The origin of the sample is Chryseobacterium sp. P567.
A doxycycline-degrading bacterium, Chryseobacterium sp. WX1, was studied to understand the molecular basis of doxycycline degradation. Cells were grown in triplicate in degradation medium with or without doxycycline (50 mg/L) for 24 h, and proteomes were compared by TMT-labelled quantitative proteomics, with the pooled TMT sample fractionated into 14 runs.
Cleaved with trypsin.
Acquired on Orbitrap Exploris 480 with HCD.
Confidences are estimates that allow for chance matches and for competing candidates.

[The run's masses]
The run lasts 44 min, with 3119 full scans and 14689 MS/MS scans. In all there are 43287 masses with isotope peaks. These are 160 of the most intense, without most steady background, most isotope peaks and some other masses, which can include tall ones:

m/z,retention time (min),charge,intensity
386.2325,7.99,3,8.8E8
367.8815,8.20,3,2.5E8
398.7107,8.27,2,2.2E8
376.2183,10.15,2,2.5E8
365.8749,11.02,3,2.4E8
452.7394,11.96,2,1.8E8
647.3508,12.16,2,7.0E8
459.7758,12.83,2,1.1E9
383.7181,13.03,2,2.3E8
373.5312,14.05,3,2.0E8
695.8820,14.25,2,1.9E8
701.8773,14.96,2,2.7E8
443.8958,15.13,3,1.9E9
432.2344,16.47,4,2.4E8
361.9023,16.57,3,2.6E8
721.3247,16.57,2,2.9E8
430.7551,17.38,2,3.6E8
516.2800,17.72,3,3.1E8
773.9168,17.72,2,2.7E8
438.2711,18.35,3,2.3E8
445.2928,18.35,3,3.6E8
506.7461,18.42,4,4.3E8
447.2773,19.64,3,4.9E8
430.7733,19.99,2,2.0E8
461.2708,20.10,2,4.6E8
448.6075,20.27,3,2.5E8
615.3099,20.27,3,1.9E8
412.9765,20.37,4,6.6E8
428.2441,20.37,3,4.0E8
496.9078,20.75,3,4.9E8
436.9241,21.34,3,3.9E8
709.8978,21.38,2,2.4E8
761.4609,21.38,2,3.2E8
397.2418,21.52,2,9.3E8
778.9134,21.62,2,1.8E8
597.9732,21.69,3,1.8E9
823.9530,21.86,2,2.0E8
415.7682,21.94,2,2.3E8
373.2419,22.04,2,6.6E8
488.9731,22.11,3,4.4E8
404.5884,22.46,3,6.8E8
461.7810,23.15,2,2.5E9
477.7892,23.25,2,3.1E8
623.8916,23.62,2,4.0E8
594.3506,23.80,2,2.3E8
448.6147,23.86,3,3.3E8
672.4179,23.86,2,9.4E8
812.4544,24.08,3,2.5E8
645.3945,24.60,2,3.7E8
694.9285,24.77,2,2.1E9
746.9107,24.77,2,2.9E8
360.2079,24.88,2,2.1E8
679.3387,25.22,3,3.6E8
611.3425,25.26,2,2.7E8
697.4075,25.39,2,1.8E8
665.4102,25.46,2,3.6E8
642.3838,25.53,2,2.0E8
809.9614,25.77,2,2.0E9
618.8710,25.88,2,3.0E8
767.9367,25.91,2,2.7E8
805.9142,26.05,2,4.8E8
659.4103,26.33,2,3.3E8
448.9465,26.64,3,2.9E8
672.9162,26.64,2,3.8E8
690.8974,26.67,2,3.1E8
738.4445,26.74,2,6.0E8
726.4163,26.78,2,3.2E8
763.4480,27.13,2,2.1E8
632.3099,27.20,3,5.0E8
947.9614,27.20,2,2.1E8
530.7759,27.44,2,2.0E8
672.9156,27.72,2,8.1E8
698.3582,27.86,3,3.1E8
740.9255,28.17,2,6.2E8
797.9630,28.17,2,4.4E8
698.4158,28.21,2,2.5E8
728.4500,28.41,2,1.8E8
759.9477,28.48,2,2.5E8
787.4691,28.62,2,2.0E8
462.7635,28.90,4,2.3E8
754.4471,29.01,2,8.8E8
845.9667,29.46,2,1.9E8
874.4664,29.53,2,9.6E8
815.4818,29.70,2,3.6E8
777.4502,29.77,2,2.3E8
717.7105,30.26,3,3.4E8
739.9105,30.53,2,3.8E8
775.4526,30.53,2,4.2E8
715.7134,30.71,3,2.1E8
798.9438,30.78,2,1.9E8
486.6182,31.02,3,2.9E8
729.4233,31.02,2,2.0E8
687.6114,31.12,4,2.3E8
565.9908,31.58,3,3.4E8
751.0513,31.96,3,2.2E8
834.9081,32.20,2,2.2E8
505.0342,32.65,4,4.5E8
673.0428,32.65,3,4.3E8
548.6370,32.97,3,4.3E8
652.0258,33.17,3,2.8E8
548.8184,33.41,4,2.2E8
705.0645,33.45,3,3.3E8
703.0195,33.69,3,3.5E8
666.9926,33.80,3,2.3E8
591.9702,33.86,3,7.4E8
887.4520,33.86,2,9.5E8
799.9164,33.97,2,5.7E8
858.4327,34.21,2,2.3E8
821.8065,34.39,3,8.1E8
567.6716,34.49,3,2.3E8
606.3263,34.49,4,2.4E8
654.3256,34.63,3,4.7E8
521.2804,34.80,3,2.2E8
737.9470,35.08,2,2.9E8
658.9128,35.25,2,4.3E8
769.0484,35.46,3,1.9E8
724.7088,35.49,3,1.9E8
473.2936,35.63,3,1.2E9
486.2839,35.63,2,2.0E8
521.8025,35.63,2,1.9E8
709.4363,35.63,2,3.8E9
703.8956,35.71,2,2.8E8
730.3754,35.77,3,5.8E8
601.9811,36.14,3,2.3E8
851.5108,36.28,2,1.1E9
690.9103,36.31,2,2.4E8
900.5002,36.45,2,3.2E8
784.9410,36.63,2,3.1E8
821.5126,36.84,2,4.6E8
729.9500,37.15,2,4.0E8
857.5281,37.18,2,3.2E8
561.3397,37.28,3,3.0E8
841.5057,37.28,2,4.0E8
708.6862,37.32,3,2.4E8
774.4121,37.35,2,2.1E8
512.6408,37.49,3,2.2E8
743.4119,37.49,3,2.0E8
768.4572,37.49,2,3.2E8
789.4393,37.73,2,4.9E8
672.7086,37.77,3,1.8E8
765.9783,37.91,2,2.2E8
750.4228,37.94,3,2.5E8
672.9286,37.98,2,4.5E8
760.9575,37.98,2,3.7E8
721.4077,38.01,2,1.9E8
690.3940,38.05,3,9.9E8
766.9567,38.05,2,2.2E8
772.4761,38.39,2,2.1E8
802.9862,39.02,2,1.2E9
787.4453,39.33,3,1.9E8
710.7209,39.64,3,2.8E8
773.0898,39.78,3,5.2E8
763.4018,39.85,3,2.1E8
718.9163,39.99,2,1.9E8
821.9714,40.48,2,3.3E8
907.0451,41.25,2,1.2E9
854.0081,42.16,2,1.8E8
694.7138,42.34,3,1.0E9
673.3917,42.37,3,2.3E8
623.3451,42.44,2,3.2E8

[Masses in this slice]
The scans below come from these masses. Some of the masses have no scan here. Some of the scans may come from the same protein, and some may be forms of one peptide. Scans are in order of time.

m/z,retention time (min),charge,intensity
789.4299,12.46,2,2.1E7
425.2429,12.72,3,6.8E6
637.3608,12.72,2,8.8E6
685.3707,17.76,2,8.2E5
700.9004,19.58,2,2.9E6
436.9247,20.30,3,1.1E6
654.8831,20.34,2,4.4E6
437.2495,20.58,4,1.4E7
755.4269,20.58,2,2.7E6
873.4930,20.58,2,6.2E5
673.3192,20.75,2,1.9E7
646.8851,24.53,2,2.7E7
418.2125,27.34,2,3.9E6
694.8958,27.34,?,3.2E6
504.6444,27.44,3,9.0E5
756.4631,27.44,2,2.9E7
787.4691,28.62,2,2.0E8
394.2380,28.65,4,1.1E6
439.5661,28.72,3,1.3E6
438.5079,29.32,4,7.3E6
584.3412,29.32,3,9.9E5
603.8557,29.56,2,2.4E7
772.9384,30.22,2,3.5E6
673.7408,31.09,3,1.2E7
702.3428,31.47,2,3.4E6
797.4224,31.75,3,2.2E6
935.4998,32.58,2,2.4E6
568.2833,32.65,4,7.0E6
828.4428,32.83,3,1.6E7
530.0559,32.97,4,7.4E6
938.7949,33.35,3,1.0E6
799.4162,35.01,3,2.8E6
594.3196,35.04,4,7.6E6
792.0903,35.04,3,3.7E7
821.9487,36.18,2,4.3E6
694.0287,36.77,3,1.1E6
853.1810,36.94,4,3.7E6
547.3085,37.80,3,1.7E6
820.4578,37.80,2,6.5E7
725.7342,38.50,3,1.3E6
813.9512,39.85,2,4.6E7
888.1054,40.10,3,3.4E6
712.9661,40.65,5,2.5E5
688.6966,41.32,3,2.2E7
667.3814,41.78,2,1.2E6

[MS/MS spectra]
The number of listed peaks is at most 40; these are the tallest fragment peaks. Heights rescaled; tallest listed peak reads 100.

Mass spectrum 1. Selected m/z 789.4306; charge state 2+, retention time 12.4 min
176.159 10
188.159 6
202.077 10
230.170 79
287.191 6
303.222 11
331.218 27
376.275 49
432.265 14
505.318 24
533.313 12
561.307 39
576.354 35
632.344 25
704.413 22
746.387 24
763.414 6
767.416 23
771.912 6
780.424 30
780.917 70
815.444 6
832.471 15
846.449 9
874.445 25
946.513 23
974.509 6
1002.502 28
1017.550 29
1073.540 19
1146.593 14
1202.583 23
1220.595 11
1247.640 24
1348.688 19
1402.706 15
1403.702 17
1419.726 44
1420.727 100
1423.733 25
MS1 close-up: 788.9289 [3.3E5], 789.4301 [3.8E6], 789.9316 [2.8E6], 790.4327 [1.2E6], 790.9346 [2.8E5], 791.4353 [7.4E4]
Ions assigned:
- tag ion, 230.170
- a1, 303.222
- b1, 331.218
- y1, 376.275
- b2, 432.265
- y2, 505.318
- a3, 533.313
- b3, 561.307
- y3, 576.354
- b4, 632.344
- y4, 704.413
- b5, 746.387
- prec-H2O^2, 780.424
- prec-NH3^2, 780.917
- y5-NH3, 815.444
- y5, 832.471
- a6, 846.449
- b6, 874.445
- y6, 946.513
- a7, 974.509
- b7, 1002.502
- y7, 1017.550
- b8, 1073.540
- y8, 1146.593
- b9, 1202.583
- y9, 1247.640
Hits:
1) [+229.1629]-TTEANQQAEK[+229.1629] | secure

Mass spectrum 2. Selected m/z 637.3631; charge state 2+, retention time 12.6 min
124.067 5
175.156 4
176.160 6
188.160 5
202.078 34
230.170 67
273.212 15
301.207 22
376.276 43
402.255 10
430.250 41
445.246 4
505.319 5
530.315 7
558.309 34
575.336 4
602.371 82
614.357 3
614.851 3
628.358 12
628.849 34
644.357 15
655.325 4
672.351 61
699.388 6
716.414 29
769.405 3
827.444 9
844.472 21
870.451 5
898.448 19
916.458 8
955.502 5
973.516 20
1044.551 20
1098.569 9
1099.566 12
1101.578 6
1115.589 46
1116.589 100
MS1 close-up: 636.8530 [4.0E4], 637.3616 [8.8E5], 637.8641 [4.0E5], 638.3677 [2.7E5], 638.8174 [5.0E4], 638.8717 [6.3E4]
Ions assigned:
- tag ion, 230.170
- a1, 273.212
- b1, 301.207
- y1, 376.276
- a2, 402.255
- b2, 430.250
- y2, 505.319
- a3, 530.315
- b3, 558.309
- y3, 602.371
- prec-H2O^2, 628.358
- prec-NH3^2, 628.849
- a4, 644.357
- b4-NH3, 655.325
- b4, 672.351
- y4-NH3, 699.388
- y4, 716.414
- b5, 769.405
- y5-NH3, 827.444
- y5, 844.472
- a6, 870.451
- b6, 898.448
- y6-H2O, 955.502
- y6, 973.516
Hits:
1) [+229.1629]-AEQNPEK[+229.1629] | secure

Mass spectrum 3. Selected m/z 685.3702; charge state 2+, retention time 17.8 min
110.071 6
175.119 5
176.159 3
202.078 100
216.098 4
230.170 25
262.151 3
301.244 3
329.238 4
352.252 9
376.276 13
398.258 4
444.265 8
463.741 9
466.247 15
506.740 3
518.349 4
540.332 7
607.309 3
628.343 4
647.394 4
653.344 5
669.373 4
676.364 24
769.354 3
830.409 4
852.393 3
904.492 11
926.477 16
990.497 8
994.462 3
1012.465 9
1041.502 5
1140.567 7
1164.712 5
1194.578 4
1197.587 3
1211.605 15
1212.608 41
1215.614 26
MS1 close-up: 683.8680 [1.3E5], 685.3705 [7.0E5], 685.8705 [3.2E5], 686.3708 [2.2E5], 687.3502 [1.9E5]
Ions assigned:
- tag ion, 230.170
- a1, 301.244
- b1, 329.238
- y1, 376.276
- b2, 466.247
- y3, 518.349
- y4, 647.394
- prec-H2O^2, 676.364
- b6, 852.393
- y7, 904.492
- b8, 994.462
- y8, 1041.502
Hits:
1) [+229.1629]-VDGAEEAAK[+229.1629] + a sodium ion in place of a proton (+21.982 Da) (site open) | probable

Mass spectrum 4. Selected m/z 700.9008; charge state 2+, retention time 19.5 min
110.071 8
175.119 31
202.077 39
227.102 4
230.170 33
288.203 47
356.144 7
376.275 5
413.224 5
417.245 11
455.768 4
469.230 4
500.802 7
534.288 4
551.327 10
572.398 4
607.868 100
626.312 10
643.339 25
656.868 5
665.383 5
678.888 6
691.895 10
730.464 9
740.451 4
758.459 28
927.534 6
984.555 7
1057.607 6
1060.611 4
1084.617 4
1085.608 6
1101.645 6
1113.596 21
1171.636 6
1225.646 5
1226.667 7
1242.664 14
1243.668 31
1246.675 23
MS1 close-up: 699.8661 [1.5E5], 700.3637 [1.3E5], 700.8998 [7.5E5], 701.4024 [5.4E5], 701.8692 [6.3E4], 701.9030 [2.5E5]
Ions assigned:
- y1, 175.119
- internal-PE, 227.102
- tag ion, 230.170
- y2, 288.203
- internal-PEE, 356.144
- y3, 417.245
- internal-PEEL, 469.230
- y6^2, 500.802
- y7^2, 551.327
- internal-ITK[+229.1629], 572.398
- y8^2, 607.868
- y5-NH3, 626.312
- y5, 643.339
- y9-NH3^2, 656.868
- y9^2, 665.383
- prec-H2O^2, 691.895
- a5, 730.464
- b5-H2O, 740.451
- b5, 758.459
- b7, 984.555
- y7-NH3, 1084.617
- a8, 1085.608
- y7, 1101.645
- b8, 1113.596
Hits:
1) ADITK[+229.1629]PEELR | secure

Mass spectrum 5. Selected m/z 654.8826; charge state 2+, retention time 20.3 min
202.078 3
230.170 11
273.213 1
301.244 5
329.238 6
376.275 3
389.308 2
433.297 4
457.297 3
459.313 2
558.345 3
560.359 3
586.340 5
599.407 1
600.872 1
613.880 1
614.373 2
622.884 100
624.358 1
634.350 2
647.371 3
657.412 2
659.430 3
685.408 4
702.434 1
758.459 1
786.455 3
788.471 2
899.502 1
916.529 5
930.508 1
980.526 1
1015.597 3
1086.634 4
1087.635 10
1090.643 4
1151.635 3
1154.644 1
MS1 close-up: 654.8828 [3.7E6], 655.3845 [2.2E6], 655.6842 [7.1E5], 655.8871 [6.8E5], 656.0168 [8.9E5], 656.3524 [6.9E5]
Ions assigned:
- tag ion, 230.170
- a1, 301.244
- b1, 329.238
- y1, 376.275
- b2, 457.297
- y2-CH4SO, 459.313
- a3, 558.345
- y3-CH4SO, 560.359
- b3, 586.340
- prec-CH4SO^2, 622.884
- y3, 624.358
- a4, 657.412
- y4-CH4SO, 659.430
- b4, 685.408
- a5, 758.459
- b5, 786.455
- y5-CH4SO, 788.471
- y6-CH4SO, 916.529
- y6, 980.526
Hits:
1) [+229.1629]-VQEVTM[+15.9949]K[+229.1629] | secure

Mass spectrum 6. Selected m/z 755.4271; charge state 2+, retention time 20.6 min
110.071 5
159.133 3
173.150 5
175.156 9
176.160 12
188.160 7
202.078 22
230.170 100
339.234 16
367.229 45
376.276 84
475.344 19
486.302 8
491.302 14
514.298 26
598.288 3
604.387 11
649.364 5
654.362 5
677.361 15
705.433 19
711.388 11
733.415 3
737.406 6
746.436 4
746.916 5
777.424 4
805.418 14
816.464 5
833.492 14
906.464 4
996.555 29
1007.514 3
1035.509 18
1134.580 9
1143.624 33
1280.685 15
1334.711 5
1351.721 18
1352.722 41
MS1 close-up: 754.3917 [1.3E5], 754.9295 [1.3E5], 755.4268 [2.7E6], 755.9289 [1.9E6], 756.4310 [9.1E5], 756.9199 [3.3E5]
Ions assigned:
- H immonium, 110.071
- tag ion, 230.170
- a1, 339.234
- b1, 367.229
- y1, 376.276
- y2, 475.344
- a2, 486.302
- b2, 514.298
- y3, 604.387
- a3, 649.364
- b3, 677.361
- y4, 705.433
- prec-NH3^2, 746.916
- a4, 777.424
- b4, 805.418
- y5-NH3, 816.464
- y5, 833.492
- b5, 906.464
- y6, 996.555
- a6, 1007.514
- b6, 1035.509
- b7, 1134.580
- y7, 1143.624
Hits:
1) [+229.1629]-HFYQTEVK[+229.1629] | secure

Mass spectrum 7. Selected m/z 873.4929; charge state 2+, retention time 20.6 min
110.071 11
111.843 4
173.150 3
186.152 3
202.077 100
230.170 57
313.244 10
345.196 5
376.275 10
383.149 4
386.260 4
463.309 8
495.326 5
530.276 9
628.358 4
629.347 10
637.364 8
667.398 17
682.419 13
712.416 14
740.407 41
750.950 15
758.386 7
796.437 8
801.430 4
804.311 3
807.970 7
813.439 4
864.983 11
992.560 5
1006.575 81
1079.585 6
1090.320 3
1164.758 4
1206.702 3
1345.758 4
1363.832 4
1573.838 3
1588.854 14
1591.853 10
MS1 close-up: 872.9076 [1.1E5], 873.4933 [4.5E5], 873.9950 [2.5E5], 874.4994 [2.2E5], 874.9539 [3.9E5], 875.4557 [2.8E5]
Ions assigned:
- H immonium, 110.071
- tag ion, 230.170
- y1, 376.275
- b3, 383.149
- y2, 463.309
- internal-HK[+229.1629], 495.326
- y4, 667.398
- y8^2, 682.419
- a4, 712.416
- b4, 740.407
- y9^2, 750.950
- y5, 796.437
- y10^2, 807.970
- prec-NH3^2, 864.983
- y7, 1006.575
- b7, 1079.585
- y8, 1363.832
Hits:
1) MNHK[+229.1629]PIEGFSK[+229.1629] | secure

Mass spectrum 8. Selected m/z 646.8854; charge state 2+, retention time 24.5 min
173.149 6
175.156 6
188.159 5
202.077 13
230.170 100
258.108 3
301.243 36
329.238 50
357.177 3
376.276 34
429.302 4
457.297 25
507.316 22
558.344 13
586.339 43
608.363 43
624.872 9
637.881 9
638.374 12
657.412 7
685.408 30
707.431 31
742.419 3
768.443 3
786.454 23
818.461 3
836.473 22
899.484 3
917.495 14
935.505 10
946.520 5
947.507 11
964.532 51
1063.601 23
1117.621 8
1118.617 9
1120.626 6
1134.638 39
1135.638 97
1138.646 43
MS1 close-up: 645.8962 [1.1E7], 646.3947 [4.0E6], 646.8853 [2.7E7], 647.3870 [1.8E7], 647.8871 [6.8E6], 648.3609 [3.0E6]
Against scan 5, the neutral mass is about 15.99 Da lighter. Recurring here: scan 5's b1, b2, b3, b4, b5 and y1. Moved by the same mass: scan 5's y3 to 608.363, y6 to 964.532.
Ions assigned:
- tag ion, 230.170
- internal-QE, 258.108
- a1, 301.243
- b1, 329.238
- internal-QEV, 357.177
- y1, 376.276
- a2, 429.302
- b2, 457.297
- y2, 507.316
- a3, 558.344
- b3, 586.339
- y3, 608.363
- prec-H2O^2, 637.881
- prec-NH3^2, 638.374
- a4, 657.412
- b4, 685.408
- y4, 707.431
- b5-H2O, 768.443
- b5, 786.454
- y5-H2O, 818.461
- y5, 836.473
- b6-H2O, 899.484
- b6, 917.495
- y6-H2O, 946.520
- y6-NH3, 947.507
- y6, 964.532
Hits:
1) [+229.1629]-VQEVTMK[+229.1629] | secure

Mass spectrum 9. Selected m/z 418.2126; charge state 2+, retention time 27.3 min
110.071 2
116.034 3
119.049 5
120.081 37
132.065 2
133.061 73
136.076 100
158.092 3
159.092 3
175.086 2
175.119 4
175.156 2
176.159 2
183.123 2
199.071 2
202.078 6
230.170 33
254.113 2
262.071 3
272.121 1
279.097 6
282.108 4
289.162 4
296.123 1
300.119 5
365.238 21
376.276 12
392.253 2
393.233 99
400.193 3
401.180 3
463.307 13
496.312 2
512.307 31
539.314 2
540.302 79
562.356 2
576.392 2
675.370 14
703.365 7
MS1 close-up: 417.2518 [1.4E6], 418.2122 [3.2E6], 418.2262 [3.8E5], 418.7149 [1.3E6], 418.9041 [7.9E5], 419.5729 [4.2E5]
Ions assigned: none made
Hits: unknown

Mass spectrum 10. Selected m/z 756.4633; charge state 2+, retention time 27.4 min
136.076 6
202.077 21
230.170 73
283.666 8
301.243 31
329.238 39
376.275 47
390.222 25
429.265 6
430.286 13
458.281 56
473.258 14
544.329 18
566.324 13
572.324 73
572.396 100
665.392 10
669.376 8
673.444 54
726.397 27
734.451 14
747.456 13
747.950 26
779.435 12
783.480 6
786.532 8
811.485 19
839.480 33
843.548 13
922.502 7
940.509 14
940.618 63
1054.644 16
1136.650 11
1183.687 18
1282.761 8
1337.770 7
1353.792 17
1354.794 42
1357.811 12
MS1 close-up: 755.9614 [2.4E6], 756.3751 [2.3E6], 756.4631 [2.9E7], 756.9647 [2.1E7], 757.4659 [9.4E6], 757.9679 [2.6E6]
Ions assigned:
- tag ion, 230.170
- a1, 301.243
- b1, 329.238
- y1, 376.275
- a2, 430.286
- b2, 458.281
- a3, 544.329
- b3, 572.324
- y3, 572.396
- b4, 669.376
- y4, 673.444
- b5, 726.397
- prec-H2O^2, 747.456
- prec-NH3^2, 747.950
- y5, 786.532
- a6, 811.485
- b6, 839.480
- y6, 843.548
- y8, 1054.644
- b9, 1136.650
- y9, 1183.687
Hits:
1) [+229.1629]-VENPGITPVK[+229.1629] | secure

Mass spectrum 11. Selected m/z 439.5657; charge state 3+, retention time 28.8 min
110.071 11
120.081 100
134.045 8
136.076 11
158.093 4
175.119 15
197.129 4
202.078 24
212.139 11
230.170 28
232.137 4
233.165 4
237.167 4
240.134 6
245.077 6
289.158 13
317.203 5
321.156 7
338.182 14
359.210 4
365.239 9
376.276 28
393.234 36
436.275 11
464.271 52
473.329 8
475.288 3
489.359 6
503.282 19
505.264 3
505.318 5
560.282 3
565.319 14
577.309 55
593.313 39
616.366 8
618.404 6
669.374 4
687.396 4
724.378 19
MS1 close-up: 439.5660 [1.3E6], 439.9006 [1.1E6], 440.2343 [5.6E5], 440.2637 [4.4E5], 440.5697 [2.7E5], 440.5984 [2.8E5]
Ions assigned:
- F immonium, 120.081
- Y immonium, 136.076
- y1-NH3, 158.093
- y1, 175.119
- tag ion, 230.170
- internal-GT[-18.0106]V, 240.134
- y5^2, 289.158
- y2-NH3, 321.156
- y2, 338.182
- a1, 365.239
- b1, 393.234
- a2, 436.275
- b2, 464.271
- y5-NH3, 560.282
- a3, 565.319
- y5, 577.309
- b3, 593.313
- y6, 724.378
Hits:
1) [+229.1629]-YAEFGT[-18.0106]VYR | probable

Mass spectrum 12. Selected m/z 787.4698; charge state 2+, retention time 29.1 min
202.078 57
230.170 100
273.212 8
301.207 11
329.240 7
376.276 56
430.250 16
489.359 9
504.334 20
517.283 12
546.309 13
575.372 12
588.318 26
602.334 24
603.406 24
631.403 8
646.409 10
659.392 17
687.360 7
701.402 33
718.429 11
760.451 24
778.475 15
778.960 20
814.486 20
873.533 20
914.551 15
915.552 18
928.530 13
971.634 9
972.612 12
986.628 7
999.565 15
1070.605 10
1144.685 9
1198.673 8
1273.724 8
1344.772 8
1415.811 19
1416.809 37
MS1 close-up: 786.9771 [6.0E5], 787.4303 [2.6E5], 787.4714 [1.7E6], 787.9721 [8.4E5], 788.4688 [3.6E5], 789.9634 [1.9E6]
Ions assigned:
- tag ion, 230.170
- a1, 273.212
- b1, 301.207
- y1, 376.276
- b2, 430.250
- y2, 504.334
- b3, 517.283
- y3, 575.372
- b4, 588.318
- y4, 646.409
- b5, 701.402
- y5, 760.451
- prec-NH3^2, 778.960
- b6, 814.486
- y6, 873.533
- b7, 928.530
- y7, 986.628
- b8, 999.565
- b9, 1070.605
- y9, 1144.685
- b10, 1198.673
- y10, 1273.724
Hits:
1) [+229.1629]-AESAIINAAQK[+229.1629] | secure

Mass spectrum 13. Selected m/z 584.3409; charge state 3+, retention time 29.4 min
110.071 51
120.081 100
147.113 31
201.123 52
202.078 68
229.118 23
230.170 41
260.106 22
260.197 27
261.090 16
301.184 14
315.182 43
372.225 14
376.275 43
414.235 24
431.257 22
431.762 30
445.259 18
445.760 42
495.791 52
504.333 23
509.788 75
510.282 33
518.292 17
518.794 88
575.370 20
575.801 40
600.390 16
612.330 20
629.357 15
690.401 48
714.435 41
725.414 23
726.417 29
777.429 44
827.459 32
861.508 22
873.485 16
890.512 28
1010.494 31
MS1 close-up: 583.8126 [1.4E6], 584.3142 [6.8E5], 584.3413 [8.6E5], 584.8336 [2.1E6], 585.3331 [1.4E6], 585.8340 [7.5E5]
Ions assigned:
- F immonium, 120.081
- tag ion, 230.170
- y1, 376.275
- b5^2, 431.257
- y6^2, 445.760
- y2, 504.333
- y3, 575.370
- b3, 600.390
- y4, 690.401
- b4, 714.435
- y5, 777.429
- b5, 861.508
- y6-NH3, 873.485
- y6, 890.512
Hits:
1) K[+229.1629]LENFLSDAQK[+229.1629] | probable
2) [+229.1629]-KLENFLSDAQK[+229.1629] | outside chance
Positional isomers that this scan does not fully resolve.

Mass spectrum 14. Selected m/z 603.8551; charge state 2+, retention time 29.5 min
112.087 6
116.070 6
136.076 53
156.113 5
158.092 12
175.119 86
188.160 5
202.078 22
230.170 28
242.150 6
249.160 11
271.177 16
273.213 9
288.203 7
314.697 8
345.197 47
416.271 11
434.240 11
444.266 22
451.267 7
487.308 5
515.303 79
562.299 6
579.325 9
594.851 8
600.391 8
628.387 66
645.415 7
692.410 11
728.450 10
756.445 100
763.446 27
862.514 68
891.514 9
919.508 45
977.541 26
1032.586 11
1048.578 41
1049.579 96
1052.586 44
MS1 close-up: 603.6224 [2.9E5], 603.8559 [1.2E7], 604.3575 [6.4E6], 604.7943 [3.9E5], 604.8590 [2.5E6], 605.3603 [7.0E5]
Ions assigned:
- R-NH3 immonium, 112.087
- Y immonium, 136.076
- y1-NH3, 158.092
- y1, 175.119
- tag ion, 230.170
- internal-IQ, 242.150
- y2-NH3, 271.177
- y2, 288.203
- b1, 345.197
- a2, 416.271
- y3-NH3, 434.240
- b2, 444.266
- y3, 451.267
- a3, 487.308
- b3, 515.303
- y4-NH3, 562.299
- y4, 579.325
- prec-H2O^2, 594.851
- a4, 600.391
- b4, 628.387
- y5, 692.410
- a5, 728.450
- b5, 756.445
- y6, 763.446
- y7, 862.514
- a6, 891.514
- b6, 919.508
- b7, 1032.586
Hits:
1) [+229.1629]-DVAIQYIR | secure

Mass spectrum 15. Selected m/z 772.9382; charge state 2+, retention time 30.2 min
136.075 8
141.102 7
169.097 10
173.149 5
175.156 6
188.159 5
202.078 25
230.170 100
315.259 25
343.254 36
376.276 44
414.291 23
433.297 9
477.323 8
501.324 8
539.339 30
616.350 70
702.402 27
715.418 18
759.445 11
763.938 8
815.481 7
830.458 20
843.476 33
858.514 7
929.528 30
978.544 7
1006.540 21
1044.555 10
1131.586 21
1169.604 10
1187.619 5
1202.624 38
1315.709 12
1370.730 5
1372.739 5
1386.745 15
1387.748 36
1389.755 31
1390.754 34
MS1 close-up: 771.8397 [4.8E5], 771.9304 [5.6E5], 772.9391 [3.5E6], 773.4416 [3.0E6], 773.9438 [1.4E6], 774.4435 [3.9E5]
Ions assigned:
- Y immonium, 136.075
- tag ion, 230.170
- a1, 315.259
- b1, 343.254
- y1, 376.276
- b2, 414.291
- b3, 501.324
- y2, 539.339
- b4, 616.350
- y3, 702.402
- b5, 715.418
- prec-H2O^2, 763.938
- a6, 815.481
- y4, 830.458
- b6, 843.476
- y5, 929.528
- a7, 978.544
- b7, 1006.540
- y6, 1044.555
- y7, 1131.586
- b8, 1169.604
- y8, 1202.624
Hits:
1) [+229.1629]-IASDVQYYK[+229.1629] | secure

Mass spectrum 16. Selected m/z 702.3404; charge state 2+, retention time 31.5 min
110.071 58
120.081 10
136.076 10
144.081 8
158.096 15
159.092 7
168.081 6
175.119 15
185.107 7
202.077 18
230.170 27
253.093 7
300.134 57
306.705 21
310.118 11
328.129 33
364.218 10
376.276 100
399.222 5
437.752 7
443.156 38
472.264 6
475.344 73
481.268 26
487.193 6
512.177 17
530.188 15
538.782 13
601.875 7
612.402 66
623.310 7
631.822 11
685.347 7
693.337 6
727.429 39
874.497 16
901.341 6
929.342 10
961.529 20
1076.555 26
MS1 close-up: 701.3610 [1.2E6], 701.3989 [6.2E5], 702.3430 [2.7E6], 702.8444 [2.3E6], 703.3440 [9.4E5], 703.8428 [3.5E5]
Ions assigned: none made
Hits: no reliable match

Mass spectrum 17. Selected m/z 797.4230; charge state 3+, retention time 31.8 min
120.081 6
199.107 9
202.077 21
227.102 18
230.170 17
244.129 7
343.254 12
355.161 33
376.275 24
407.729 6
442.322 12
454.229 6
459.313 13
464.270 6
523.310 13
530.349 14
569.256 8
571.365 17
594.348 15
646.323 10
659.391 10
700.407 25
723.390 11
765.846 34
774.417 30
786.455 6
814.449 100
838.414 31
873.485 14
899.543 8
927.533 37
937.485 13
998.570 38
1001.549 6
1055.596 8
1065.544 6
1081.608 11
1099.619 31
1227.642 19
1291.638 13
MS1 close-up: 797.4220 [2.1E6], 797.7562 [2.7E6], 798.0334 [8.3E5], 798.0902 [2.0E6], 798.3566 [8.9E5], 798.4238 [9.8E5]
Ions assigned:
- internal-TP, 199.107
- internal-PE, 227.102
- tag ion, 230.170
- b1, 343.254
- internal-PEQ, 355.161
- y1, 376.275
- b2, 442.322
- internal-PEQV, 454.229
- y2-CH4SO, 459.313
- y2, 523.310
- y3-CH4SO, 530.349
- internal-PEQVD, 569.256
- b3, 571.365
- y3, 594.348
- y9^2, 646.323
- y4-CH4SO, 659.391
- b4, 700.407
- y4, 723.390
- y5-CH4SO, 774.417
- a5, 786.455
- b5, 814.449
- y5, 838.414
- y6-CH4SO, 873.485
- a6, 899.543
- b6, 927.533
- y6, 937.485
- b7, 998.570
- y7-CH4SO, 1001.549
- y7, 1065.544
- b8-H2O, 1081.608
- b8, 1099.619
- y9-CH4SO, 1227.642
- y9, 1291.638
Hits:
1) [+229.1629]-IVEENIATPEQVDEAM[+15.9949]K[+229.1629] | secure

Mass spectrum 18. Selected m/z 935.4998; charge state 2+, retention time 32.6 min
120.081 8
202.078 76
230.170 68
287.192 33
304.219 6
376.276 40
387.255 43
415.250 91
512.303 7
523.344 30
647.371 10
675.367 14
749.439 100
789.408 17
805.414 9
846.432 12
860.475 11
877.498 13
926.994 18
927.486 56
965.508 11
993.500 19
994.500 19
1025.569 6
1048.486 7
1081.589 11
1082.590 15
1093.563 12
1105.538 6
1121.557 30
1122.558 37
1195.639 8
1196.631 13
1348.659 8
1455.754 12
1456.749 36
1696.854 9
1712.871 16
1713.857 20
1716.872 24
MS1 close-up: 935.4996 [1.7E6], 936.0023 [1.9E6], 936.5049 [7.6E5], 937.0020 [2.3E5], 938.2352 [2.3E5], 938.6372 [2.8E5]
Ions assigned:
- F immonium, 120.081
- tag ion, 230.170
- b1, 287.192
- y1, 376.276
- a2, 387.255
- b2, 415.250
- b3, 512.303
- y2, 523.344
- a4, 647.371
- b4, 675.367
- y4, 749.439
- b5, 789.408
- b6, 846.432
- y5-NH3, 860.475
- y5, 877.498
- prec-NH3^2, 926.994
- a7, 965.508
- b7, 993.500
- b7+i, 994.500
- y7, 1081.589
- y7+i, 1082.590
- a8, 1093.563
- b8, 1121.557
- b8+i, 1122.558
- y8, 1195.639
- y10, 1455.754
Hits:
1) [+229.1629]-GQPYNGFQPEFK[+229.1629] | secure

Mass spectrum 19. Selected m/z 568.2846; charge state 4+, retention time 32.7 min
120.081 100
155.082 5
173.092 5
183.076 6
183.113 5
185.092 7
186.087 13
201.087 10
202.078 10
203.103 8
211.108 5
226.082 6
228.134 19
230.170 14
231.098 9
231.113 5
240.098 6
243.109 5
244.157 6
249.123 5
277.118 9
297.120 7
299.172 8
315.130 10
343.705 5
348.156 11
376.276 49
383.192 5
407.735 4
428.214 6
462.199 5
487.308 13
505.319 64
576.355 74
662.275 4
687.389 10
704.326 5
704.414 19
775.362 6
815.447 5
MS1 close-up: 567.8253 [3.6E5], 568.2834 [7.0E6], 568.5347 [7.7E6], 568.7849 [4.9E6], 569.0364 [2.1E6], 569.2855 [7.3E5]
Against scan 1, this peptide measures about 692.26 Da heavier. The peaks in common include that scan's y1, y2, y3 and y4.
Ions assigned:
- F immonium, 120.081
- internal-AE-CO, 173.092
- internal-AE-H2O, 183.076
- internal-TT-H2O, 185.092
- internal-NA, 186.087
- internal-AE, 201.087
- internal-TT, 203.103
- b2-NH3, 211.108
- b2, 228.134
- tag ion, 230.170
- internal-TE, 231.098
- internal-FT-H2O, 231.113
- internal-NQ, 243.109
- y2-H2O^2, 244.157
- internal-FT, 249.123
- internal-EF, 277.118
- internal-NAE-H2O, 297.120
- b3, 299.172
- internal-NAE, 315.130
- y4-H2O^2, 343.705
- internal-AEF, 348.156
- y1, 376.276
- y5-H2O^2, 407.735
- b4, 428.214
- internal-NAEF, 462.199
- y2-H2O, 487.308
- y2, 505.319
- y3, 576.355
- y4-NH3, 687.389
- b6, 704.326
- y4, 704.414
- b7, 775.362
- y5-NH3, 815.447
Hits:
1) INAEFEAFTTEANQQAEK[+229.1629] | secure

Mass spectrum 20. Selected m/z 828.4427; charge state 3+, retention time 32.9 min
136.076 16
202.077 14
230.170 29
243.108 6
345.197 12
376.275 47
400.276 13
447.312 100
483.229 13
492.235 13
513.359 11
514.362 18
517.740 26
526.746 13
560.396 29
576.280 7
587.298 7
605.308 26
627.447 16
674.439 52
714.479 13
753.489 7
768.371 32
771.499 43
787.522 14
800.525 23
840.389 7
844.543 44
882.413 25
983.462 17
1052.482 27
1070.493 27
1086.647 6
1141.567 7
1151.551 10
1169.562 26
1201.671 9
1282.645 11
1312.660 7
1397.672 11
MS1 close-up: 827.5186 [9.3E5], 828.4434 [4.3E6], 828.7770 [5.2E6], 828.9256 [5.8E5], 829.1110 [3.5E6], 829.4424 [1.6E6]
Ions assigned:
- Y immonium, 136.076
- tag ion, 230.170
- internal-NQ, 243.108
- y1, 376.275
- y2, 447.312
- y3, 560.396
- b4-H2O, 587.298
- b4, 605.308
- y4, 674.439
- b5, 768.371
- y5, 787.522
- y6, 844.543
- b6, 882.413
- b7, 983.462
- b8-H2O, 1052.482
- b8, 1070.493
- y8, 1086.647
- a9, 1141.567
- b9-H2O, 1151.551
- b9, 1169.562
- y9, 1201.671
- b10, 1282.645
- b11, 1397.672
Hits:
1) [+229.1629]-SNSSYNTSVLDNQGLNLAK[+229.1629] | uncertain
2) [+229.1629]-SNSSYNTSVLDNQGLNIAK[+229.1629] | uncertain
Leucine and isoleucine cannot be told apart here.

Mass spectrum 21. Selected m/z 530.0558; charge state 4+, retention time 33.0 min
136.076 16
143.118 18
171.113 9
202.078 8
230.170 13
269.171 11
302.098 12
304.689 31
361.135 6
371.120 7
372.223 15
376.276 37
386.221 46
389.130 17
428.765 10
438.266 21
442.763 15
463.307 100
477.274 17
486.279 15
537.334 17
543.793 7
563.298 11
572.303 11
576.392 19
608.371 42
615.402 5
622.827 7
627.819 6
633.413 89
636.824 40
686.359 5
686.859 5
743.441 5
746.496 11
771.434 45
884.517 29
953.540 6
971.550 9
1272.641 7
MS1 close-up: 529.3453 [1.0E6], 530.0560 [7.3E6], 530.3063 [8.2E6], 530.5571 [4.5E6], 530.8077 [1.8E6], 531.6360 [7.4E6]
Ions assigned:
- Y immonium, 136.076
- internal-VA-CO, 143.118
- internal-VA, 171.113
- tag ion, 230.170
- b3^2, 269.171
- internal-N[+0.9840]GE, 302.098
- b4^2, 304.689
- y1, 376.276
- b5^2, 386.221
- internal-SN[+0.9840]GE, 389.130
- b2, 438.266
- b6^2, 442.763
- y2, 463.307
- b7-H2O^2, 477.274
- b7^2, 486.279
- b3, 537.334
- b8^2, 543.793
- b9-H2O^2, 563.298
- b9^2, 572.303
- y3, 576.392
- b4, 608.371
- y4-H2O, 615.402
- b10-H2O^2, 627.819
- y4, 633.413
- b10^2, 636.824
- b11^2, 686.359
- b11^2+i, 686.859
- a5, 743.441
- y5, 746.496
- b5, 771.434
- b6, 884.517
- b7-H2O, 953.540
- b7, 971.550
- b10, 1272.641
Hits:
1) [+229.1629]-AHVAYISN[+0.9840]GEVIGLSK[+229.1629] | secure

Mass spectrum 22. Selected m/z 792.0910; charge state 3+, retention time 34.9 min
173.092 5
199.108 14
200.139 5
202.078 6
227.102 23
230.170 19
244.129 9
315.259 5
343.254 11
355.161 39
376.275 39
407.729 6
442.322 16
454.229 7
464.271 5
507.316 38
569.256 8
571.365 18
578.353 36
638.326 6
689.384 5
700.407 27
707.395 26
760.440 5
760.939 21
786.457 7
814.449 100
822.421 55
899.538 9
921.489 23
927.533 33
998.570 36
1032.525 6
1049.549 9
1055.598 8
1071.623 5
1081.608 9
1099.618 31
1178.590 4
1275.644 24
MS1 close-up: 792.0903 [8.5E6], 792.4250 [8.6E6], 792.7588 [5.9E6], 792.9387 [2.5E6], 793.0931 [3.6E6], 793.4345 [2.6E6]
Against scan 17, this peptide measures about 16.00 Da lighter. Shared peaks include scan 17's b2, b3, b4, b5, b6, b7, b8 and y1. Moved by the same mass: scan 17's y2 to 507.316, y3 to 578.353, y4 to 707.395, y5 to 822.421, y6 to 921.489.
Ions assigned:
- internal-AT, 173.092
- internal-TP, 199.108
- internal-PE, 227.102
- tag ion, 230.170
- a1, 315.259
- b1, 343.254
- internal-PEQ, 355.161
- y1, 376.275
- b2, 442.322
- internal-PEQV, 454.229
- y2, 507.316
- internal-PEQVD, 569.256
- b3, 571.365
- y3, 578.353
- y9^2, 638.326
- y4-H2O, 689.384
- b4, 700.407
- y4, 707.395
- a5, 786.457
- b5, 814.449
- y5, 822.421
- a6, 899.538
- y6, 921.489
- b6, 927.533
- b7, 998.570
- y7-NH3, 1032.525
- y7, 1049.549
- a8, 1071.623
- b8-H2O, 1081.608
- b8, 1099.618
- y8, 1178.590
- y9, 1275.644
Hits:
1) [+229.1629]-IVEENIATPEQVDEAMK[+229.1629] | secure

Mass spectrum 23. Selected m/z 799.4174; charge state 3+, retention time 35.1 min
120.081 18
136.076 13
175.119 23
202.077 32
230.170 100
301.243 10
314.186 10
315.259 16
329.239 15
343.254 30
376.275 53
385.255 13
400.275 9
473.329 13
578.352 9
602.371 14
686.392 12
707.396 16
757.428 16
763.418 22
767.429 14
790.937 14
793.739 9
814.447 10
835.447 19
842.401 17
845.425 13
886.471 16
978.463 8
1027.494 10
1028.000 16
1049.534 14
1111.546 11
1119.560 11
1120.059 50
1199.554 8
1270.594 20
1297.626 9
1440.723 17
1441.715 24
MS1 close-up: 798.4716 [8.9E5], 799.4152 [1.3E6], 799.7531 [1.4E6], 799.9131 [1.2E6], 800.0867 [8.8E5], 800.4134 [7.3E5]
Ions assigned:
- tag ion, 230.170
- a1, 315.259
- b1, 343.254
- y1, 376.275
- y3, 578.352
- y4, 707.396
- prec-NH3^3, 793.739
- b5, 814.447
- y16^2, 1027.494
- y16^2+i, 1028.000
- y9, 1297.626
Hits:
1) [+229.1629]-IVEENIATPEQVDEAMK[+229.1629] with a sodium ion in place of a proton (+21.982 Da) (unlocalised) | uncertain

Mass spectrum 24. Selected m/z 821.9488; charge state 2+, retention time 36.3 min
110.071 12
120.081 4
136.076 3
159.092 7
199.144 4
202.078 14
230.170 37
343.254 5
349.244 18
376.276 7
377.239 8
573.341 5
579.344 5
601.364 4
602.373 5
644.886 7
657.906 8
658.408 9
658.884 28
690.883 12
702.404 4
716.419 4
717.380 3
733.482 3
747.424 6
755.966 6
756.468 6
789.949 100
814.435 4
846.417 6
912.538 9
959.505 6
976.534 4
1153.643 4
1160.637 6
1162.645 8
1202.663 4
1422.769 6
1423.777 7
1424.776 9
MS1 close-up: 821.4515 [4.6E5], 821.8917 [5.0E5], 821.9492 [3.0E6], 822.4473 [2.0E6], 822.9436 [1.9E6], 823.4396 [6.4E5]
Ions assigned:
- F immonium, 120.081
- tag ion, 230.170
- a1, 349.244
- b1, 377.239
- b7^2, 690.883
- b4-CH4SO, 717.380
- y4, 733.482
- prec-CH4SO^2, 789.949
- b5-CH4SO, 846.417
- b6-CH4SO, 959.505
- y8-CH4SO, 1202.663
Hits:
1) [+229.1629]-FM[+15.9949]QEELK[+229.1629]PF | uncertain

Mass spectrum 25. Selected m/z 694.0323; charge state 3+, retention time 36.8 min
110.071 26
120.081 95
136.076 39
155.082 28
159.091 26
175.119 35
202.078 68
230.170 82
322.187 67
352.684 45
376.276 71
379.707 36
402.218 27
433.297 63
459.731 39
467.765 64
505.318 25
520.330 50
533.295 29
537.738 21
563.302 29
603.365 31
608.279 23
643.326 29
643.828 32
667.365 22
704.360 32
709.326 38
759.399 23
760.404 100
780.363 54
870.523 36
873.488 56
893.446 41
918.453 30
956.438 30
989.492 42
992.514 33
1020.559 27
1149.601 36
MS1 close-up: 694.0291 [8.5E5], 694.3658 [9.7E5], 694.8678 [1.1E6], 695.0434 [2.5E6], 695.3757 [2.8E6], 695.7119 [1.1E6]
Ions assigned:
- F immonium, 120.081
- y1, 175.119
- tag ion, 230.170
- y2, 322.187
- b3, 533.295
- y5, 608.279
- b5, 704.360
- y6, 709.326
- y7, 780.363
- y8, 893.446
- b7, 918.453
- b8, 989.492
- y9, 992.514
Hits:
1) [+229.1629]-GVM[+15.9949]NGVDAVVIATGNDFR | probable

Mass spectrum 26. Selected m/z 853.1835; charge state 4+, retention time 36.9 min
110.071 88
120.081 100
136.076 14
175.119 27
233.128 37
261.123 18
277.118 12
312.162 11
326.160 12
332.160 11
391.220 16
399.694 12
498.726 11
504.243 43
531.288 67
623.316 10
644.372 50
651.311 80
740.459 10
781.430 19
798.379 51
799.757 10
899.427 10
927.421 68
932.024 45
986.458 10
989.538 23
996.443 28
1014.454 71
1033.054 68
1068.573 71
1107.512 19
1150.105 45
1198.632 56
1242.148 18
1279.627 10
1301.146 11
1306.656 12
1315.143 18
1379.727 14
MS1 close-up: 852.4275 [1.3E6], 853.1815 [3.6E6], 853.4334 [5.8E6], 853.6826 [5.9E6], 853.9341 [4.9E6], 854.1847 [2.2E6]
Ions assigned:
- H immonium, 110.071
- F immonium, 120.081
- Y immonium, 136.076
- y1, 175.119
- internal-PY-CO, 233.128
- internal-PY, 261.123
- internal-FE, 277.118
- internal-PYA, 332.160
- y7^2, 391.220
- b2, 504.243
- y5, 531.288
- a3, 623.316
- y6, 644.372
- b3, 651.311
- y7, 781.430
- b4, 798.379
- a5, 899.427
- b5, 927.421
- y17^2, 932.024
- a6, 986.458
- y18^2, 989.538
- b6-H2O, 996.443
- b6, 1014.454
- y19^2, 1033.054
- y20^2, 1068.573
- y21^2, 1150.105
- y22^2, 1198.632
- y23^2, 1242.148
- b20^2, 1279.627
- y24^2, 1306.656
- b21^2, 1315.143
- y13, 1379.727
Hits:
1) [+229.1629]-NC[+57.0215]FFESPYASDTIIRPELSTAHLGVAER | secure

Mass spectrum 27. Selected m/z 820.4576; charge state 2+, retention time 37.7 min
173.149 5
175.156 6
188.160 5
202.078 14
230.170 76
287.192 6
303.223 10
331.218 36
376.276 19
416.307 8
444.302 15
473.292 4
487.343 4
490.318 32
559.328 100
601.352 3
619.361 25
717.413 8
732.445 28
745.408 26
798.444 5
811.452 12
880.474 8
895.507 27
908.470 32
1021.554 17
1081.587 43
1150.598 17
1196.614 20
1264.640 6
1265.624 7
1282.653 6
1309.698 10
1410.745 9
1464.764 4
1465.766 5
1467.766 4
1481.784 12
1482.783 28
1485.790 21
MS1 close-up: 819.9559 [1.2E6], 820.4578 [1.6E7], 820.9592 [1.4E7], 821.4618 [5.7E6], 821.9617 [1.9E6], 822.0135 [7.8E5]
Ions assigned:
- tag ion, 230.170
- a1, 303.223
- b1, 331.218
- y1, 376.276
- a2, 416.307
- b2, 444.302
- y2-NH3, 473.292
- y2, 490.318
- b3, 559.328
- y3-H2O, 601.352
- y3, 619.361
- a4, 717.413
- y4, 732.445
- b4, 745.408
- prec-H2O^2, 811.452
- a5, 880.474
- y5, 895.507
- b5, 908.470
- b6, 1021.554
- y6, 1081.587
- b7, 1150.598
- y7, 1196.614
- b8, 1264.640
- y8, 1309.698
Hits:
1) [+229.1629]-TIDWYLENK[+229.1629] | secure

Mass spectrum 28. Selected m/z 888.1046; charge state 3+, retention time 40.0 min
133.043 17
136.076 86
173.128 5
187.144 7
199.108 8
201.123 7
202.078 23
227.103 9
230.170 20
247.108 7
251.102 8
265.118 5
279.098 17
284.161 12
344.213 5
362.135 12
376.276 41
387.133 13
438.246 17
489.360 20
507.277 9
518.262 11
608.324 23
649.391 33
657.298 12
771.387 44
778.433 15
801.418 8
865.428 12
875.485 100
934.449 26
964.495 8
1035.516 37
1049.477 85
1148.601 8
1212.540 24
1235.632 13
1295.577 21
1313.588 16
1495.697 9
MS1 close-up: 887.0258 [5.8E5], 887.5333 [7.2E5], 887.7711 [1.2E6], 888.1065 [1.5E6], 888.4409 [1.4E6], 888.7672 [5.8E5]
Ions assigned:
- C(cam) immonium, 133.043
- Y immonium, 136.076
- internal-IS-CO, 173.128
- internal-PE-CO, 199.108
- internal-IS, 201.123
- internal-PE, 227.103
- tag ion, 230.170
- internal-YT-H2O, 247.108
- internal-YD-CO, 251.102
- internal-YT, 265.118
- internal-YD, 279.098
- b1, 344.213
- y1, 376.276
- internal-C[+57.0215]PE, 387.133
- y5^2, 438.246
- y2, 489.360
- b2, 507.277
- y6^2, 518.262
- b3, 608.324
- y3, 649.391
- b4, 771.387
- y4, 778.433
- y5, 875.485
- b5, 934.449
- y6, 1035.516
- b6, 1049.477
- y7, 1148.601
- b7, 1212.540
- y8, 1235.632
- b8-H2O, 1295.577
- b8, 1313.588
- b10-H2O, 1495.697
Hits:
1) [+229.1629]-NYTYYDYTISLC[+57.0215]PEC[+57.0215]LK[+229.1629] at M+1 | secure

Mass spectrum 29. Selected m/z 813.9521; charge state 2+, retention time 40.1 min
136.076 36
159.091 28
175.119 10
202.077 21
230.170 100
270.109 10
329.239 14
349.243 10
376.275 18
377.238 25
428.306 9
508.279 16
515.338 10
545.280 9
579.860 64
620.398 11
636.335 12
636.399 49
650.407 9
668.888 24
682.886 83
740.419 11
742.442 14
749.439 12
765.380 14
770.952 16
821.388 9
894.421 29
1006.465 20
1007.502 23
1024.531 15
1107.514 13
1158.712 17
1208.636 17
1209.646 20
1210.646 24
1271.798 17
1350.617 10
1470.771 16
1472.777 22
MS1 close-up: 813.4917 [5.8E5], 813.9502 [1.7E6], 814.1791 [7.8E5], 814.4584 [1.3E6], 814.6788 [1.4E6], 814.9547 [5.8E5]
Ions assigned:
- tag ion, 230.170
- a1, 349.243
- b1, 377.238
- b2, 508.279
- y3, 620.398
- b3, 636.335
- b7^2, 682.886
- b4, 765.380
- b5, 894.421
- b6, 1007.502
Hits:
1) [+229.1629]-FMQEELK[+229.1629]PF | secure

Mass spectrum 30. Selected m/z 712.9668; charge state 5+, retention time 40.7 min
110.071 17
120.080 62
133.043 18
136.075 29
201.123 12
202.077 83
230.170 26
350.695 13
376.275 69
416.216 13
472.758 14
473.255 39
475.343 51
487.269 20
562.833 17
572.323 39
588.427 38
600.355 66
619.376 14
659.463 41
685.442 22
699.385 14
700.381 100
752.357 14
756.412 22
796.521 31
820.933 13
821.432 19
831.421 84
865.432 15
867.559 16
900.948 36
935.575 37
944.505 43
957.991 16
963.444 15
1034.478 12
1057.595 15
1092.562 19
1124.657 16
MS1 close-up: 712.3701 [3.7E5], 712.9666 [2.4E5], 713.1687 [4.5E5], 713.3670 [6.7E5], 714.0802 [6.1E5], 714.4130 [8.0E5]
Ions assigned:
- H immonium, 110.071
- F immonium, 120.080
- C(cam) immonium, 133.043
- internal-IS, 201.123
- tag ion, 230.170
- y1, 376.275
- b2, 473.255
- y2, 475.343
- y8^2, 562.833
- b3, 572.323
- y3, 588.427
- y9^2, 619.376
- y4, 659.463
- y10^2, 699.385
- b4, 700.381
- y11^2, 756.412
- y5, 796.521
- y12^2, 820.933
- y12^2+i, 821.432
- b5, 831.421
- y6, 867.559
- y13^2, 900.948
- b6, 944.505
- b7, 1057.595
- y8, 1124.657
Hits:
1) [+229.1629]-NEVQMLISGQNGFIC[+57.0215]ENC[+57.0215]IEQAHAIVK[+229.1629] | secure

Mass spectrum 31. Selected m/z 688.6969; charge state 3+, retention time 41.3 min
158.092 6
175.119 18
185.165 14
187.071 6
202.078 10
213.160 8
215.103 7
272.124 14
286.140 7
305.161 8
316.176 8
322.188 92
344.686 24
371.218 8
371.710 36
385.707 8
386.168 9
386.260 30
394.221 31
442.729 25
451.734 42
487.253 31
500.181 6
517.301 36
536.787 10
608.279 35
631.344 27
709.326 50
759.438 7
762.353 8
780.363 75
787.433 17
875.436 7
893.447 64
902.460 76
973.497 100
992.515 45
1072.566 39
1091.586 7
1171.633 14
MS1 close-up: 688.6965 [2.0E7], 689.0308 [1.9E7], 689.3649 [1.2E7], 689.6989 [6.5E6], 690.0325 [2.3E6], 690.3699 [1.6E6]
Against scan 25, the neutral mass is about 16.01 Da lighter. The peaks in common include scan 25's y1, y2, y5, y6, y7, y8 and y9. Shifted by that mass: that scan's b3 to 517.301, b7 to 902.460, b8 to 973.497.
Ions assigned:
- y1-NH3, 158.092
- y1, 175.119
- internal-VI-CO, 185.165
- internal-DA, 187.071
- internal-VI, 213.160
- internal-VD, 215.103
- internal-GVD, 272.124
- internal-VDA, 286.140
- y2-NH3, 305.161
- y2, 322.188
- internal-NGVD, 386.168
- b2, 386.260
- b3, 517.301
- y5, 608.279
- b4, 631.344
- y6, 709.326
- a6, 759.438
- y7-H2O, 762.353
- y7, 780.363
- b6, 787.433
- y8-H2O, 875.436
- y8, 893.447
- b7, 902.460
- b8, 973.497
- y9, 992.515
- b9, 1072.566
- y10, 1091.586
- b10, 1171.633
Hits:
1) [+229.1629]-GVMNGVDAVVIATGNDFR | secure

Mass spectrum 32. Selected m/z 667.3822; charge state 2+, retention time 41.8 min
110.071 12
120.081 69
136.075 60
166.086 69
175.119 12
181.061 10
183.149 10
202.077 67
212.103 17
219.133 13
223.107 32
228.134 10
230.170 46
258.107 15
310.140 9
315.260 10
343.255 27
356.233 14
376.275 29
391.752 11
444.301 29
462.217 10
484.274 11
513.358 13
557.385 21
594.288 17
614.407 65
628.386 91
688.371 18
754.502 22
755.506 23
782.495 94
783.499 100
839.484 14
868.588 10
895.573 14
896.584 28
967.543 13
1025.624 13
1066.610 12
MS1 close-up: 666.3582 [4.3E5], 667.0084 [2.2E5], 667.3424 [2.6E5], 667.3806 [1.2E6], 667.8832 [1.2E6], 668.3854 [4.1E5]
Ions assigned:
- F immonium, 120.081
- y1, 166.086
- y2, 223.107
- tag ion, 230.170
- y3, 310.140
- a1, 315.260
- b1, 343.255
- b2, 444.301
- b3, 557.385
- b4, 614.407
- a6, 754.502
- b6, 782.495
- b7, 895.573
Hits:
1) [+229.1629]-LTIGPAIESGF | secure

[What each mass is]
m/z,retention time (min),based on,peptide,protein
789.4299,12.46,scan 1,[+229.1629]-TTEANQQAEK[+229.1629],Histone H1 (A0A1Z3W158)
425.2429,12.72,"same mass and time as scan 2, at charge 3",[+229.1629]-AEQNPEK[+229.1629],Insulinase family protein (A0A411DN86)
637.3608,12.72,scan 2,[+229.1629]-AEQNPEK[+229.1629],Insulinase family protein (A0A411DN86)
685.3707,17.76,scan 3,[+229.1629]-VDGAEEAAK[+229.1629] with a sodium ion in place of a proton (+21.982 Da) (unlocalised),tsf
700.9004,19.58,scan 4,ADITK[+229.1629]PEELR,"dTDP-glucose 4,6-dehydratase (A0A0N1KS42)"
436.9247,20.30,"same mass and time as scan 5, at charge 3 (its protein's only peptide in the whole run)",[+229.1629]-VQEVTM[+15.9949]K[+229.1629],Uncharacterized protein (A0A411DP67) (rests on one peptide)
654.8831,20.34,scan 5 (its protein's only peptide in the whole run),[+229.1629]-VQEVTM[+15.9949]K[+229.1629],Uncharacterized protein (A0A411DP67) (rests on one peptide)
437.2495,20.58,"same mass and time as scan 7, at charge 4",MNHK[+229.1629]PIEGFSK[+229.1629],3-hydroxy-3-methylglutaryl coenzyme A reductase (A0A411DKI6)
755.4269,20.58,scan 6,[+229.1629]-HFYQTEVK[+229.1629],Insulinase family protein (A0A411DN86)
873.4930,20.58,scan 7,MNHK[+229.1629]PIEGFSK[+229.1629],3-hydroxy-3-methylglutaryl coenzyme A reductase (A0A411DKI6)
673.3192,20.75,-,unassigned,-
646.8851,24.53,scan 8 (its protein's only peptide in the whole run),[+229.1629]-VQEVTMK[+229.1629],Uncharacterized protein (A0A411DP67) (rests on one peptide)
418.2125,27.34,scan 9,unassigned,-
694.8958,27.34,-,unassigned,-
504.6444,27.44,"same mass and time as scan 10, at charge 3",[+229.1629]-VENPGITPVK[+229.1629],Insulinase family protein (A0A411DN86)
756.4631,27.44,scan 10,[+229.1629]-VENPGITPVK[+229.1629],Insulinase family protein (A0A411DN86)
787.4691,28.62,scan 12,[+229.1629]-AESAIINAAQK[+229.1629],thrS
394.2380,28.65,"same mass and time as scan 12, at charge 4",[+229.1629]-AESAIINAAQK[+229.1629],thrS
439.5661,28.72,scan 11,[+229.1629]-YAEFGT[-18.0106]VYR,thrS
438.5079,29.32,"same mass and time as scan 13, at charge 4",K[+229.1629]LENFLSDAQK[+229.1629] (site uncertain),thrS
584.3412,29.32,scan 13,K[+229.1629]LENFLSDAQK[+229.1629] (site uncertain),thrS
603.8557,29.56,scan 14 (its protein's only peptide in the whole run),[+229.1629]-DVAIQYIR,DNA-binding response regulator (A0A1Z3VZ97) (rests on one peptide)
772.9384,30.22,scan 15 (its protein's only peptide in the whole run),[+229.1629]-IASDVQYYK[+229.1629],Radical SAM protein (A0A411DS49) (rests on one peptide)
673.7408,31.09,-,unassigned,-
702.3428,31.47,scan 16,unassigned,-
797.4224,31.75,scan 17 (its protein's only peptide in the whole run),[+229.1629]-IVEENIATPEQVDEAM[+15.9949]K[+229.1629],3-hydroxybutyryl-CoA dehydrogenase (A0A411DSK1) (rests on one peptide)
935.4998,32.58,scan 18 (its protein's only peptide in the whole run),[+229.1629]-GQPYNGFQPEFK[+229.1629],TonB-dependent receptor (A0A411DJK7) (rests on one peptide)
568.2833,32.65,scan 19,INAEFEAFTTEANQQAEK[+229.1629],Histone H1 (A0A1Z3W158)
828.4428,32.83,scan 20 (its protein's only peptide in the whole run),[+229.1629]-SNSSYNTSVLDNQGLNLAK[+229.1629] (I or L uncertain),ABC transporter permease (A0A3G5Z0H1) (rests on one peptide)
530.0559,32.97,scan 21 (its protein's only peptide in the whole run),[+229.1629]-AHVAYISN[+0.9840]GEVIGLSK[+229.1629],folE (rests on one peptide)
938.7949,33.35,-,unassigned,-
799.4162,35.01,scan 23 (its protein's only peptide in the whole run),[+229.1629]-IVEENIATPEQVDEAMK[+229.1629] + a sodium ion in place of a proton (+21.982 Da) (site open) (only a guess),"3-hydroxybutyryl-CoA dehydrogenase (A0A411DSK1), if the peptide is right (rests on one peptide)"
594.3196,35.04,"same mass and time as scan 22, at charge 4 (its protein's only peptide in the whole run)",[+229.1629]-IVEENIATPEQVDEAMK[+229.1629],3-hydroxybutyryl-CoA dehydrogenase (A0A411DSK1) (rests on one peptide)
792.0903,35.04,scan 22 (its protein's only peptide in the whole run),[+229.1629]-IVEENIATPEQVDEAMK[+229.1629],3-hydroxybutyryl-CoA dehydrogenase (A0A411DSK1) (rests on one peptide)
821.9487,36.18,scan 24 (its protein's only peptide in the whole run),[+229.1629]-FM[+15.9949]QEELK[+229.1629]PF (only a guess),"Alpha/beta hydrolase (A0A411DL30), if the peptide is right (rests on one peptide)"
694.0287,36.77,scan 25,[+229.1629]-GVM[+15.9949]NGVDAVVIATGNDFR,3-hydroxy-3-methylglutaryl coenzyme A reductase (A0A411DKI6)
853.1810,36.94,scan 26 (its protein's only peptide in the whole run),[+229.1629]-NC[+57.0215]FFESPYASDTIIRPELSTAHLGVAER,a variant or close relative of DUF2797 domain-containing protein (A0A411DSE4) (rests on one peptide)
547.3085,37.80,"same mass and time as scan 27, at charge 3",[+229.1629]-TIDWYLENK[+229.1629],"dTDP-glucose 4,6-dehydratase (A0A0N1KS42)"
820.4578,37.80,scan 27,[+229.1629]-TIDWYLENK[+229.1629],"dTDP-glucose 4,6-dehydratase (A0A0N1KS42)"
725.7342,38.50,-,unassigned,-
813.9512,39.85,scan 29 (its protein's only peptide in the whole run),[+229.1629]-FMQEELK[+229.1629]PF,Alpha/beta hydrolase (A0A411DL30) (rests on one peptide)
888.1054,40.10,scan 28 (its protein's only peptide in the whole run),[+229.1629]-NYTYYDYTISLC[+57.0215]PEC[+57.0215]LK[+229.1629] at M+1,Radical SAM protein (A0A411DS49) (rests on one peptide)
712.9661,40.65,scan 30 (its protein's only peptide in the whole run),[+229.1629]-NEVQMLISGQNGFIC[+57.0215]ENC[+57.0215]IEQAHAIVK[+229.1629],clpX (rests on one peptide)
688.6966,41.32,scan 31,[+229.1629]-GVMNGVDAVVIATGNDFR,3-hydroxy-3-methylglutaryl coenzyme A reductase (A0A411DKI6)
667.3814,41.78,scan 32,[+229.1629]-LTIGPAIESGF,thrS

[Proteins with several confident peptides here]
- Scans 1 and 19: 2 peptides of Histone H1 (EG352_05080, A0A1Z3W158, Chryseobacterium indologenes). These scans cover residues 8-25 of its 58 residues.
- Scans 2, 6 and 10: 3 peptides of Insulinase family protein (EU348_11810, A0A411DN86, Chryseobacterium indologenes). These scans cover residues 110-116, 492-501 and 911-918 of its 955 residues.
- Scans 4 and 27: 2 peptides of dTDP-glucose 4,6-dehydratase (AOB46_07635, A0A0N1KS42, Chryseobacterium indologenes). These scans cover residues 59-68 and 331-339 of its 359 residues.
- Scans 7, 25 and 31: 2 peptides of 3-hydroxy-3-methylglutaryl coenzyme A reductase (EU348_06450, A0A411DKI6, Chryseobacterium indologenes). These scans cover residues 1-11 and 284-301 of its 442 residues.
- Scans 11, 12, 13 and 32: 4 peptides of Threonine--tRNA ligase (thrS, A0A411DN11, Chryseobacterium indologenes). These scans cover residues 92-102, 274-284, 356-364 and 442-452 of its 639 residues.
- Scans 15 and 28: 2 peptides of Radical SAM protein (EU348_19090, A0A411DS49, Chryseobacterium indologenes). These scans cover residues 5-21 and 50-58 of its 467 residues.